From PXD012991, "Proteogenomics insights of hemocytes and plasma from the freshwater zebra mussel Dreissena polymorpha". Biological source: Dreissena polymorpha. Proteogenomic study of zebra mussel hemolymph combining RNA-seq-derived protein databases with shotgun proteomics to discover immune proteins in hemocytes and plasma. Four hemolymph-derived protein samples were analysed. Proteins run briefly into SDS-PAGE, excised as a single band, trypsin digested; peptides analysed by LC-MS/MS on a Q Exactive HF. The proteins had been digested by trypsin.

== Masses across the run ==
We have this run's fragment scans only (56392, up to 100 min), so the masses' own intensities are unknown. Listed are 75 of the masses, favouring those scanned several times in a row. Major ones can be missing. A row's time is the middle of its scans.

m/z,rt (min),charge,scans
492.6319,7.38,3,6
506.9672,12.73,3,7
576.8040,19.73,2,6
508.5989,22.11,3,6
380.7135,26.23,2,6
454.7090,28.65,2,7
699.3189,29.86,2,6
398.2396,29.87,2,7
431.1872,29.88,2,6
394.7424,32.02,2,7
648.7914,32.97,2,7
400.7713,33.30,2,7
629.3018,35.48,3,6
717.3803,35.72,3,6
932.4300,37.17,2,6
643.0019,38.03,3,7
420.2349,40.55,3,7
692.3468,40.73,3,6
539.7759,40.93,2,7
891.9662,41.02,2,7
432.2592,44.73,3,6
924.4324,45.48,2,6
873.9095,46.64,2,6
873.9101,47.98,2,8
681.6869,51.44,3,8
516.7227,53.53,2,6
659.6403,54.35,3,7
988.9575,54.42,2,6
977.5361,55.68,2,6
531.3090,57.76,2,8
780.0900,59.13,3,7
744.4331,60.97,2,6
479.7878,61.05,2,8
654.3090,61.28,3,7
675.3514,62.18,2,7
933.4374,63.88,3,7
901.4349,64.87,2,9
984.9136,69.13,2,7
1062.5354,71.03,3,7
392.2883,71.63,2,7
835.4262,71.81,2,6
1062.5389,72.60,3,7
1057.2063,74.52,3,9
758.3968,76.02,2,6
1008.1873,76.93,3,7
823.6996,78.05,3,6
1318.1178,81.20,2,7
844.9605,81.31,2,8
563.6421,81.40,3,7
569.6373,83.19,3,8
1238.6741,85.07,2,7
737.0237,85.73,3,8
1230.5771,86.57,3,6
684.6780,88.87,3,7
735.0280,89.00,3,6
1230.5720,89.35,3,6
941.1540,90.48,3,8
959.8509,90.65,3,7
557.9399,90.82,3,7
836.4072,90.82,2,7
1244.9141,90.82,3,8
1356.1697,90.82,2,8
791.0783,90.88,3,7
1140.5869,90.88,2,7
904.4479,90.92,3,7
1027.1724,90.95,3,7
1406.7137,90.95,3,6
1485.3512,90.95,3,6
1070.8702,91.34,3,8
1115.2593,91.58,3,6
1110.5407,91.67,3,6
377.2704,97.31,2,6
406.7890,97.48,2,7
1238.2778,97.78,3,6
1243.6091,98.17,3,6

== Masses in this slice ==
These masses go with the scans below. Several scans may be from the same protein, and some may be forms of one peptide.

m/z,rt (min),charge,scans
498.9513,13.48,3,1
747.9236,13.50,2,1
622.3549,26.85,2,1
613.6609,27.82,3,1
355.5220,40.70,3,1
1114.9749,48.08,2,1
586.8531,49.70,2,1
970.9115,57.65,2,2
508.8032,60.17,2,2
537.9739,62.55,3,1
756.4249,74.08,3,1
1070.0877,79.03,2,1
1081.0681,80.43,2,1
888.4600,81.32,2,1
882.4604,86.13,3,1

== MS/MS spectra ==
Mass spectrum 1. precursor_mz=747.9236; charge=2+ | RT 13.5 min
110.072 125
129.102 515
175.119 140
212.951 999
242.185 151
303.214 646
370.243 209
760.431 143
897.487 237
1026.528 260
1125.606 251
Potential peptides:
1. LKQVEHTLNEKR (0.99)
From: cAMP-dependent protein kinase (DPMN_091467, A0A9D4R011)
Fragment annotation: 175.119: y1, 303.214: y2, 760.431: y6, 897.487: y7, 1026.528: y8, 1125.606: y9, 242.185: b2, 370.243: b3, 110.072: H immonium

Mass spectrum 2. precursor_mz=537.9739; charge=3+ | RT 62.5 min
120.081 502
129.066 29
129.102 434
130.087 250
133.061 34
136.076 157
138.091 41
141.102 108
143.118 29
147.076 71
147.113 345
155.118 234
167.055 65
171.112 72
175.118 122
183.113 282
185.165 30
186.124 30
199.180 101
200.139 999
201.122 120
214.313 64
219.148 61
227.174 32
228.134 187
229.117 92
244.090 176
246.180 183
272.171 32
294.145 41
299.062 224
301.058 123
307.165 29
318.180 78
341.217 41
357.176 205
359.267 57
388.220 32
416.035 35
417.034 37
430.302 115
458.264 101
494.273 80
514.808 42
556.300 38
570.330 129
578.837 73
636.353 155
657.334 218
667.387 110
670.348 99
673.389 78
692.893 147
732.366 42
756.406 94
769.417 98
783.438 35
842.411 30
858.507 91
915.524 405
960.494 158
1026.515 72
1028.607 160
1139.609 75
Potential peptides:
1. NLLDQLGGKQDALVK (0.99)
From: GPI transamidase component PIG-S (DPMN_167183, A0A9D4F096)
Fragment annotation: 147.113: y1, 246.180: y2, 359.267: y3, 430.302: y4, 673.389: y6, 858.507: y8, 915.524: y9, 458.264: y9^2, 1028.607: y10, 514.808: y10^2, 578.837: y11^2, 636.353: y12^2, 692.893: y13^2, 228.134: b2, 341.217: b3, 129.102: y1-18, 130.087: y1-17, 200.139: a2, 143.118: LG-28 internal, 171.112: LG internal, 186.124: GK internal, 199.180: LL-28 internal, 201.122: LD-28 internal, 227.174: LL internal, 229.117: LD internal, 357.176: LDQ internal

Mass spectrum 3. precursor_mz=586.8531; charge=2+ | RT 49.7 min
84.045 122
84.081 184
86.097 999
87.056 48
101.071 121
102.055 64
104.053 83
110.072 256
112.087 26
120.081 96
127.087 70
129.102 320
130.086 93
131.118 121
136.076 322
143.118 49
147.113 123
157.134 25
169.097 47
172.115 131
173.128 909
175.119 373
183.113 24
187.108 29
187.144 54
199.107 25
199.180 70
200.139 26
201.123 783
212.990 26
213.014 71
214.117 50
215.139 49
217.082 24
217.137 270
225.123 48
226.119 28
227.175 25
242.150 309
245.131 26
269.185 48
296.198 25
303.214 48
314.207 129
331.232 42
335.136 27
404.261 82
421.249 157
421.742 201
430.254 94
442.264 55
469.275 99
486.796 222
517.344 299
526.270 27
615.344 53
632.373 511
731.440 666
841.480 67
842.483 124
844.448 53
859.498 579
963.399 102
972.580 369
Potential peptides:
1. SLLQVDLTKR (0.99)
From: cAMP-dependent protein kinase (DPMN_091467, A0A9D4R011)
Fragment annotation: 175.119: y1, 303.214: y2, 404.261: y3, 517.344: y4, 632.373: y5, 731.440: y6, 859.498: y7, 430.254: y7^2, 972.580: y8, 486.796: y8^2, 201.123: b2, 314.207: b3, 442.264: b4, 615.344: y5-17, 841.480: y7-18, 842.483: y7-17, 421.249: y7-18^2, 421.742: y7-17^2, 183.113: b2-18, 296.198: b3-18, 173.128: a2, 187.144: LT-28 internal, 199.180: LL-28 internal, 215.139: LT internal, 227.175: LL internal, 242.150: LQ internal, 84.045: Q-17 immonium, 84.081: K-17 immonium, 86.097: L/I immonium, 101.071: Q immonium, 112.087: R-17 immonium

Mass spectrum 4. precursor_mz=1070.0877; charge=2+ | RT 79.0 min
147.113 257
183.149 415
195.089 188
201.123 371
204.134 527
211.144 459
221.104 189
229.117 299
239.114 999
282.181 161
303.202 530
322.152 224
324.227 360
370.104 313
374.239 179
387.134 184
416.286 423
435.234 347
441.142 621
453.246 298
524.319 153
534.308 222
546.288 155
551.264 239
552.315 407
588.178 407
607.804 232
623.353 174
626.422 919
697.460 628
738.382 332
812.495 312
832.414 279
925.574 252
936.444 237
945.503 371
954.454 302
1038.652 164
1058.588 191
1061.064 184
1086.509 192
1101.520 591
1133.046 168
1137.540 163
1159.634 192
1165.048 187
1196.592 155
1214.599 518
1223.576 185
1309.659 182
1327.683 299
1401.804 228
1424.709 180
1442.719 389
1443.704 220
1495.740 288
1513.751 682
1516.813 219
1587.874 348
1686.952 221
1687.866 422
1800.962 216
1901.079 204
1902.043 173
Potential peptides:
1. HTTIVADSEFLLDAPIIVGK (0.99)
From: Dolichyl-diphosphooligosaccharide--protein glycosyltransferase 48 kDa subunit (DPMN_119533, A0A9D4GLX7)
Fragment annotation: 147.113: y1, 204.134: y2, 303.202: y3, 416.286: y4, 626.422: y6, 697.460: y7, 812.495: y8, 925.574: y9, 1038.652: y10, 1401.804: y13, 1516.813: y14, 1587.874: y15, 1686.952: y16, 1901.079: y18, 239.114: b2, 453.246: b4, 552.315: b5, 623.353: b6, 738.382: b7, 954.454: b9, 1101.520: b10, 551.264: b10^2, 1214.599: b11, 607.804: b11^2, 1327.683: b12, 1442.719: b13, 1513.751: b14, 221.104: b2-18, 322.152: b3-18, 435.234: b4-18, 534.308: b5-18, 936.444: b9-18, 1196.592: b11-18, 1309.659: b12-18, 1424.709: b13-18, 1495.740: b14-18, 524.319: a5, 183.149: PI-28 internal, 201.123: LD-28 internal, 211.144: PI internal, 229.117: LD internal, 282.181: API internal, 324.227: PII internal

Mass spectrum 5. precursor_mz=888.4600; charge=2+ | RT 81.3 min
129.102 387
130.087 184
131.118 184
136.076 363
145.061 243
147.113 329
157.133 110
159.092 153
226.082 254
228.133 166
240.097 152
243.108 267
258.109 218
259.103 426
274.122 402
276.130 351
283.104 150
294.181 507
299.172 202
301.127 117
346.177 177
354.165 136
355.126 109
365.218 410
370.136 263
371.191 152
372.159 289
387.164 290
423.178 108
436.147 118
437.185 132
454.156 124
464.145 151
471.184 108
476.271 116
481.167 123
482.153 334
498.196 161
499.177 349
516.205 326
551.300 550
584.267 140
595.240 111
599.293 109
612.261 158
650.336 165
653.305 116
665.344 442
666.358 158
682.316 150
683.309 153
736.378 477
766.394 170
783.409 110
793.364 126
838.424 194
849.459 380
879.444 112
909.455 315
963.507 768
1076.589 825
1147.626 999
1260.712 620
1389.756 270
Potential peptides:
1. SGNQELALNLANWAFK (0.99)
From: Dolichyl-diphosphooligosaccharide--protein glycosyltransferase 48 kDa subunit (DPMN_119533, A0A9D4GLX7)
Fragment annotation: 147.113: y1, 294.181: y2, 365.218: y3, 551.300: y4, 665.344: y5, 736.378: y6, 849.459: y7, 963.507: y8, 1076.589: y9, 1147.626: y10, 1260.712: y11, 1389.756: y12, 145.061: b2, 259.103: b3, 387.164: b4, 516.205: b5, 129.102: y1-18, 130.087: y1-17, 370.136: b4-17, 498.196: b5-18, 499.177: b5-17, 612.261: b6-17, 682.316: b7-18, 879.444: prec-18^2, 228.133: LN internal, 240.097: QE-18 internal, 243.108: NQ internal, 258.109: QE internal, 299.172: ALN internal, 301.127: NW internal, 371.191: QEL internal, 159.092: W immonium
Probable second peptide in the scan: LC(+57.02)YVALDFEQEM(+15.99)QIASTSSSLEK (3+, m/z 889.09): 274.122: b2, 437.185: b3, 476.271: y4, 650.336: y6, 909.455: y9

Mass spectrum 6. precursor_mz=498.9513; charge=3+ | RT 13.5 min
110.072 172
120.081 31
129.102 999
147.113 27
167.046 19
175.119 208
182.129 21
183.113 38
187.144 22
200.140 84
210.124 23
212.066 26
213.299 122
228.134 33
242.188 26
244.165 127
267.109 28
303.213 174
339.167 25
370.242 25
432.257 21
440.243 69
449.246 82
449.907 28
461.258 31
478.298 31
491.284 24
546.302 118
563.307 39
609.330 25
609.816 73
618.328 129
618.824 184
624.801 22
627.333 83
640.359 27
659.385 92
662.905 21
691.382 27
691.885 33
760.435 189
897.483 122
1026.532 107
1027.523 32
The same neutral mass as scan 1, at another charge and at about the same time. Shared peaks include that scan's b2, b3, y1, y2, y6, y7 and y8.
Potential peptides:
1. LKQVEHTLNEKR (0.99)
From: cAMP-dependent protein kinase (DPMN_091467, A0A9D4R011)
Fragment annotation: 175.119: y1, 303.213: y2, 432.257: y3, 546.302: y4, 659.385: y5, 760.435: y6, 897.483: y7, 449.246: y7^2, 1026.532: y8, 563.307: y9^2, 627.333: y10^2, 691.382: y11^2, 461.258: y11^3, 242.188: b2, 370.242: b3, 440.243: y7-18^2, 618.328: y10-18^2, 618.824: y10-17^2, 200.140: QV-28 internal, 228.134: QV internal, 267.109: EH internal, 110.072: H immonium, 691.885: y11^2+i

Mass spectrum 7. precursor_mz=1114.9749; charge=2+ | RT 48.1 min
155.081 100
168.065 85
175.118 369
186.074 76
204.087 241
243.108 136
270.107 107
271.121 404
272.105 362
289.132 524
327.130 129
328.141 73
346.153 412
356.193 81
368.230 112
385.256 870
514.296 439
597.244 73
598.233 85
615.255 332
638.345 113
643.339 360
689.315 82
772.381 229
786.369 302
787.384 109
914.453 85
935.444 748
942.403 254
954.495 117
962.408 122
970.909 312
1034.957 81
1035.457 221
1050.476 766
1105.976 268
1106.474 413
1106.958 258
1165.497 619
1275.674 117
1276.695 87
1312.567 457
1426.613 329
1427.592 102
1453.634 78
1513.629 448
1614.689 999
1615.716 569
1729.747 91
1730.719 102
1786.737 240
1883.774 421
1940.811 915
Potential peptides:
1. C(+57.02)KGPGDTSNFDDYEEEPLR (0.99)
From: cAMP-dependent protein kinase (DPMN_091467, A0A9D4R011)
Fragment annotation: 175.118: y1, 385.256: y3, 514.296: y4, 643.339: y5, 772.381: y6, 935.444: y7, 1050.476: y8, 1165.497: y9, 1312.567: y10, 1426.613: y11, 1513.629: y12, 1614.689: y13, 1786.737: y15, 1883.774: y16, 942.403: y16^2, 1940.811: y17, 970.909: y17^2, 1034.957: y18^2, 289.132: b2, 346.153: b3, 615.255: b6, 368.230: y3-17, 271.121: b2-18, 272.105: b2-17, 328.141: b3-18, 597.244: b6-18, 598.233: b6-17, 1105.976: prec-18^2, 155.081: GP internal, 270.107: PGD internal, 327.130: GPGD internal, 1106.474: prec-18^2+i

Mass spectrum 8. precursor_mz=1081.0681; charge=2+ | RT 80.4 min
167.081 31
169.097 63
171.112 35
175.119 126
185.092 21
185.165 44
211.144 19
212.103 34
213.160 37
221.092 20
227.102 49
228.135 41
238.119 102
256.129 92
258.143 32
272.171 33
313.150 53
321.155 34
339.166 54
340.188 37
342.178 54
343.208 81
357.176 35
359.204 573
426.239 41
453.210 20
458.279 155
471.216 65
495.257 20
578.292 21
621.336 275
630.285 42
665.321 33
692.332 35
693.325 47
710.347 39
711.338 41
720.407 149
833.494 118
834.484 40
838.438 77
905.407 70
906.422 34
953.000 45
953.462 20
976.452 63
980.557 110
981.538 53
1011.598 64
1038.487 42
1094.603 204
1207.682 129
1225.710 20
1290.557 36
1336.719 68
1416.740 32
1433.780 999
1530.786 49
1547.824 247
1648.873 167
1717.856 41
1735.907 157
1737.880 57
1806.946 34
Potential peptides:
1. LGSPASTNPELNFLVYVPSR (0.99)
From: GPI transamidase component PIG-S (DPMN_167183, A0A9D4F096)
Fragment annotation: 175.119: y1, 359.204: y3, 458.279: y4, 621.336: y5, 720.407: y6, 833.494: y7, 980.557: y8, 1094.603: y9, 1207.682: y10, 1336.719: y11, 1433.780: y12, 1547.824: y13, 1648.873: y14, 1735.907: y15, 1806.946: y16, 171.112: b2, 258.143: b3, 426.239: b5, 342.178: y3-17, 1416.740: y12-17, 1530.786: y13-17, 495.257: b6-18, 710.347: b8-18, 711.338: b8-17, 167.081: SP-18 internal, 169.097: PA internal, 185.092: SP internal, 185.165: LV-28 internal, 212.103: NP internal, 213.160: LV internal, 227.102: PE internal, 228.135: LN internal, 238.119: SPA-18 internal, 256.129: SPA internal, 313.150: TNP internal, 339.166: ELN-18 internal, 340.188: PEL internal, 357.176: ELN internal

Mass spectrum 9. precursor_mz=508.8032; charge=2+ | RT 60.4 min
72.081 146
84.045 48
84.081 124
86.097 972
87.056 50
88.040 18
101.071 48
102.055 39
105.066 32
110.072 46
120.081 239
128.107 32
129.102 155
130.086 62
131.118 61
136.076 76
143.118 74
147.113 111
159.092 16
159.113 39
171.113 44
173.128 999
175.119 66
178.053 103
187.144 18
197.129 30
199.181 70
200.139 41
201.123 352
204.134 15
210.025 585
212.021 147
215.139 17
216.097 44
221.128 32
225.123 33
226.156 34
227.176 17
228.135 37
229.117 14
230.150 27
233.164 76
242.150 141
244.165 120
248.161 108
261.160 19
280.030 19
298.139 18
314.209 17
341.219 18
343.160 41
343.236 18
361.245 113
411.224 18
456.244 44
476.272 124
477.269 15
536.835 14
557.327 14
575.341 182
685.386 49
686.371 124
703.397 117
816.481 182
Compared with scan 3, the neutral mass is about 156.10 Da lighter. Recurring here: scan 3's b2 and b3. Shifted by that mass: scan 3's y2 to 147.113 (y1 here), y3 to 248.161 (y2 here), y4 to 361.245 (y3 here), y5 to 476.272 (y4 here), y6 to 575.341 (y5 here).
Potential peptides:
1. SLLQVDLTK (0.99)
From: cAMP-dependent protein kinase (DPMN_091467, A0A9D4R011)
Fragment annotation: 147.113: y1, 248.161: y2, 361.245: y3, 476.272: y4, 575.341: y5, 703.397: y6, 816.481: y7, 201.123: b2, 314.209: b3, 129.102: y1-18, 130.086: y1-17, 230.150: y2-18, 343.236: y3-18, 557.327: y5-18, 685.386: y6-18, 686.371: y6-17, 173.128: a2, 187.144: LT-28 internal, 197.129: LT-18 internal, 199.181: LL-28 internal, 200.139: QV-28 internal, 215.139: LT internal, 227.176: LL internal, 228.135: QV internal, 229.117: DL internal, 242.150: LQ internal, 341.219: LQV internal, 343.160: QVD internal, 456.244: LQVD internal, 72.081: V immonium, 84.045: Q-17 immonium, 84.081: K-17 immonium, 86.097: L/I immonium, 88.040: D immonium, 101.071: Q immonium

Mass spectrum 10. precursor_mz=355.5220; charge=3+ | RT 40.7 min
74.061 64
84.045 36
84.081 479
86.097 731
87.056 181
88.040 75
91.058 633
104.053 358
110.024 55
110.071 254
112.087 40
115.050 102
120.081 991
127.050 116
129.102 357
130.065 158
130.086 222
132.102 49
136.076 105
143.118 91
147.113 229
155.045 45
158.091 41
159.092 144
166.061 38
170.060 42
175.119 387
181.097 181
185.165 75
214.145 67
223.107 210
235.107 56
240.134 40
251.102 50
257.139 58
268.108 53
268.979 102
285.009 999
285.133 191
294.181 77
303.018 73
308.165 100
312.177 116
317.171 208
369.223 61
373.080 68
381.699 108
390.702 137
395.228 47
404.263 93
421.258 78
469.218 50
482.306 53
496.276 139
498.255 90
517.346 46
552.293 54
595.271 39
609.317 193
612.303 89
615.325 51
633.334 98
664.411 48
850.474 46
Potential peptides:
1. NGLFHTTFK (0.99)
From: Dolichyl-diphosphooligosaccharide--protein glycosyltransferase 48 kDa subunit (DPMN_119533, A0A9D4GLX7)
Fragment annotation: 147.113: y1, 74.061: y1^2, 294.181: y2, 395.228: y3, 496.276: y4, 633.334: y5, 317.171: y5^2, 390.702: y6^2, 129.102: y1-18, 130.086: y1-17, 615.325: y5-18, 308.165: y5-18^2, 381.699: y6-18^2, 155.045: b2-17, 87.056: a1, 84.081: K-17 immonium, 86.097: L/I immonium, 110.071: H immonium, 120.081: F immonium

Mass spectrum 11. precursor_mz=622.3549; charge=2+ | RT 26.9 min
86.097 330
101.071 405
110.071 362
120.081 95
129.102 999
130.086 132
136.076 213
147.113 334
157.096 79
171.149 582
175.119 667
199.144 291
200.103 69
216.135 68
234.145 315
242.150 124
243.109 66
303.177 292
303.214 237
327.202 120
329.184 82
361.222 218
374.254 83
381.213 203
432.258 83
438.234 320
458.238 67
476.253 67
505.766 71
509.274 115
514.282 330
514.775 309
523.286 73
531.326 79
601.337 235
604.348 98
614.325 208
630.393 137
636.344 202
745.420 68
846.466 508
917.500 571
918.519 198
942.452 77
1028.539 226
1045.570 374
Potential peptides:
1. VVQATDVVEKR (0.99)
From: DBC1/CARP1 catalytically inactive NUDIX hydrolase domain-containing protein (DPMN_025438, A0A9D4RBN5)
Fragment annotation: 175.119: y1, 303.214: y2, 432.258: y3, 531.326: y4, 630.393: y5, 745.420: y6, 846.466: y7, 917.500: y8, 1045.570: y9, 523.286: y9^2, 199.144: b2, 327.202: b3, 1028.539: y9-17, 514.282: y9-18^2, 514.775: y9-17^2, 381.213: b4-17, 171.149: a2, 200.103: QA internal, 101.071: Q immonium

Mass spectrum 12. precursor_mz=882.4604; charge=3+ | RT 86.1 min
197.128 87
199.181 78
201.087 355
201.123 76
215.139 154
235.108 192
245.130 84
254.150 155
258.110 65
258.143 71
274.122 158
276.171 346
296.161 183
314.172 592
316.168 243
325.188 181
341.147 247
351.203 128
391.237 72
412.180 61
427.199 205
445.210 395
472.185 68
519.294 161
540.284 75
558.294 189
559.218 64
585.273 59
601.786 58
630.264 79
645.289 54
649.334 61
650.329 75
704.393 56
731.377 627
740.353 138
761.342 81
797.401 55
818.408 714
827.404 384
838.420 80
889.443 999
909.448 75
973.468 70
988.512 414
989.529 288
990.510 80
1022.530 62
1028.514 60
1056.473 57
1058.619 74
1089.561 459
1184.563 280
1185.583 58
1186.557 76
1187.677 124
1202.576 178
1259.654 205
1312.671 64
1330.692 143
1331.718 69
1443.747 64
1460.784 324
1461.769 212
Potential peptides:
1. EALMISQAEQTLAGLTVASPDQMIK (0.99)
From: Uncharacterized protein (DPMN_026822, A0A9D4REP6)
Fragment annotation: 391.237: y3, 519.294: y4, 731.377: y6, 818.408: y7, 889.443: y8, 988.512: y9, 1089.561: y10, 1259.654: y12, 1330.692: y13, 201.087: b2, 314.172: b3, 445.210: b4, 558.294: b5, 973.468: b9, 1202.576: b11, 1312.671: y13-18, 296.161: b3-18, 427.199: b4-18, 540.284: b5-18, 827.404: b8-17, 1184.563: b11-18, 197.128: TL-18 internal, 201.123: IS internal, 215.139: TL internal, 245.130: LM internal, 258.110: EQ internal, 258.143: VAS internal, 316.168: ALM internal, 341.147: PDQ internal, 472.185: PDQM internal, 585.273: PDQMI internal

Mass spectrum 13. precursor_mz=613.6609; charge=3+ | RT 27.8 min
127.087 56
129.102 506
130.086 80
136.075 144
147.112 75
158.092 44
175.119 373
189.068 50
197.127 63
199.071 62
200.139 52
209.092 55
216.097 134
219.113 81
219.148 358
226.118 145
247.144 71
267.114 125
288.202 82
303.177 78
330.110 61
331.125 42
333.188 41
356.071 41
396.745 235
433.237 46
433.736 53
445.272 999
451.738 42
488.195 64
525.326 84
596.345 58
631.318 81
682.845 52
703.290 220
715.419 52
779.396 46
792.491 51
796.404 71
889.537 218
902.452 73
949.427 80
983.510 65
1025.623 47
Potential peptides:
1. FVSQDKEDPPVAPPRR via the M+1 peak (0.75)
From: PH domain-containing protein (DPMN_168216, A0A9D4F268), if the peptide is right
Fragment annotation: 175.119: y1, 525.326: y4, 792.491: y7, 396.745: y7^2, 889.537: y8, 445.272: y8^2, 247.144: b2, 949.427: b8, 158.092: y1-17, 219.148: a2, 197.127: PV internal, 216.097: SQ internal, 331.125: SQD internal, 488.195: DKED internal

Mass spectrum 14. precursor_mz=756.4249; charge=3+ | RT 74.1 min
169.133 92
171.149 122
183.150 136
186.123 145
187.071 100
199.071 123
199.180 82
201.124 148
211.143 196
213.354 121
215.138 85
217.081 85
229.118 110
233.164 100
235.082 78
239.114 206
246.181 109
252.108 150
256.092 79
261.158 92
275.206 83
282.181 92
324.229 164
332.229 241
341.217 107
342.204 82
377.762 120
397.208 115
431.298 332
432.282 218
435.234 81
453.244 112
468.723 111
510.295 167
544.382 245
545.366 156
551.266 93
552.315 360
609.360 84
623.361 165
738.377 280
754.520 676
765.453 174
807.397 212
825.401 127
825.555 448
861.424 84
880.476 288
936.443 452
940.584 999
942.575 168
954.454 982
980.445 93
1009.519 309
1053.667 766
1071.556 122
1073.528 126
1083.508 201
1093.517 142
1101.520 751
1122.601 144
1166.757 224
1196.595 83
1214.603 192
Against scan 4, the neutral mass is about 128.09 Da heavier. Shared peaks include scan 4's b2, b4, b5, b7, b9, b10, b10^2 and b11. Moved by the same mass: that scan's y1 to 275.206 (y2 here), y2 to 332.229 (y3 here), y3 to 431.298 (y4 here), y4 to 544.382 (y5 here), y6 to 754.520 (y7 here).
Potential peptides:
1. HTTIVADSEFLLDAPIIVGKK (0.99)
From: Dolichyl-diphosphooligosaccharide--protein glycosyltransferase 48 kDa subunit (DPMN_119533, A0A9D4GLX7)
Fragment annotation: 275.206: y2, 332.229: y3, 431.298: y4, 544.382: y5, 754.520: y7, 377.762: y7^2, 825.555: y8, 940.584: y9, 1053.667: y10, 1166.757: y11, 765.453: y14^2, 239.114: b2, 453.244: b4, 552.315: b5, 738.377: b7, 954.454: b9, 1101.520: b10, 551.266: b10^2, 1214.603: b11, 435.234: b4-18, 807.397: b8-18, 936.443: b9-18, 468.723: b9-18^2, 1083.508: b10-18, 1196.595: b11-18, 1073.528: a10, 183.150: PI-28 internal, 186.123: GK internal, 187.071: AD internal, 199.071: SE-18 internal, 201.124: LD-28 internal, 211.143: PI internal, 215.138: TI internal, 217.081: SE internal, 229.118: LD internal, 233.164: FL-28 internal, 261.158: FL internal, 282.181: API internal, 324.229: PII internal, 342.204: LLD internal, 397.208: LDAP internal

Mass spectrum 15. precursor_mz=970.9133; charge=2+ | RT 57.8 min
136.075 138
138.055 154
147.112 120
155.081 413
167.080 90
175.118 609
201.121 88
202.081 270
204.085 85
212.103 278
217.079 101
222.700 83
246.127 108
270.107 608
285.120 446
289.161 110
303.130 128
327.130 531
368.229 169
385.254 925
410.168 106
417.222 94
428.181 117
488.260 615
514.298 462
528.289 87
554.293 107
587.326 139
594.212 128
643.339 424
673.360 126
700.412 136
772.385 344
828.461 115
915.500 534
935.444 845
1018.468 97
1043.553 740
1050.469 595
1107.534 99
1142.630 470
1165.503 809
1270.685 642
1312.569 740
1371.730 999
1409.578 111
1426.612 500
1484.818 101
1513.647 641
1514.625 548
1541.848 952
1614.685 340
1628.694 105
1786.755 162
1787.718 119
Compared with scan 7, the neutral mass is about 288.12 Da lighter. Recurring here: scan 7's y7, y8, y9, y10, y11, y12, y13 and y15. Moved by the same mass: that scan's b6 to 327.130 (b4 here).
Potential peptides:
1. GPGDTSNFDDYEEEPLR (0.99)
From: cAMP-dependent protein kinase (DPMN_091467, A0A9D4R011)
Fragment annotation: 175.118: y1, 385.254: y3, 514.298: y4, 643.339: y5, 772.385: y6, 935.444: y7, 1050.469: y8, 1165.503: y9, 1312.569: y10, 1426.612: y11, 1513.647: y12, 1614.685: y13, 1786.755: y15, 155.081: b2, 212.103: b3, 327.130: b4, 428.181: b5, 368.229: y3-17, 1409.578: y11-17, 410.168: b5-18, 202.081: SN internal, 270.107: PGD internal, 285.120: TSN-18 internal, 303.130: TSN internal, 136.075: Y immonium

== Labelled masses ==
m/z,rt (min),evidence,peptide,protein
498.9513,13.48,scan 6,LKQVEHTLNEKR,cAMP-dependent protein kinase (A0A9D4R011)
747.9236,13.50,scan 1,LKQVEHTLNEKR,cAMP-dependent protein kinase (A0A9D4R011)
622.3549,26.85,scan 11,VVQATDVVEKR,DBC1/CARP1 catalytically inactive NUDIX hydrolase domain-containing protein (A0A9D4RBN5)
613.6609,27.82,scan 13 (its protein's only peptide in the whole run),FVSQDKEDPPVAPPRR via the M+1 peak (uncertain),"PH domain-containing protein (A0A9D4F268), if the peptide is right (rests on one peptide)"
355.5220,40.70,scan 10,NGLFHTTFK,Dolichyl-diphosphooligosaccharide--protein glycosyltransferase 48 kDa subunit (A0A9D4GLX7)
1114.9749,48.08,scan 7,C(+57.02)KGPGDTSNFDDYEEEPLR,cAMP-dependent protein kinase (A0A9D4R011)
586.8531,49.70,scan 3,SLLQVDLTKR,cAMP-dependent protein kinase (A0A9D4R011)
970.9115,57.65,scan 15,GPGDTSNFDDYEEEPLR,cAMP-dependent protein kinase (A0A9D4R011)
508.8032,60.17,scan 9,SLLQVDLTK,cAMP-dependent protein kinase (A0A9D4R011)
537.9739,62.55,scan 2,NLLDQLGGKQDALVK,GPI transamidase component PIG-S (A0A9D4F096)
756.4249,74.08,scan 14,HTTIVADSEFLLDAPIIVGKK,Dolichyl-diphosphooligosaccharide--protein glycosyltransferase 48 kDa subunit (A0A9D4GLX7)
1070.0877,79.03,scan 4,HTTIVADSEFLLDAPIIVGK,Dolichyl-diphosphooligosaccharide--protein glycosyltransferase 48 kDa subunit (A0A9D4GLX7)
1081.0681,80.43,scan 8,LGSPASTNPELNFLVYVPSR,GPI transamidase component PIG-S (A0A9D4F096)
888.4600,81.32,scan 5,SGNQELALNLANWAFK,Dolichyl-diphosphooligosaccharide--protein glycosyltransferase 48 kDa subunit (A0A9D4GLX7)
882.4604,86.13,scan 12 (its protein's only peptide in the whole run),EALMISQAEQTLAGLTVASPDQMIK,Uncharacterized protein (A0A9D4REP6) (rests on one peptide)

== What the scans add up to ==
- Scans 1, 3, 6, 7, 9 and 15: 5 peptides of cAMP-dependent protein kinase (DPMN_091467, A0A9D4R011). These scans cover residues 85-96, 274-283 and 321-339 of its 353 residues.
- Scans 2 and 8: 2 peptides of GPI transamidase component PIG-S (DPMN_167183, A0A9D4F096). These scans cover residues 80-94 and 302-321 of its 541 residues.
- Scans 4, 5, 10 and 14: 4 peptides of Dolichyl-diphosphooligosaccharide--protein glycosyltransferase 48 kDa subunit (DPMN_119533, A0A9D4GLX7). These scans cover residues 150-170, 265-280 and 351-359 of its 437 residues.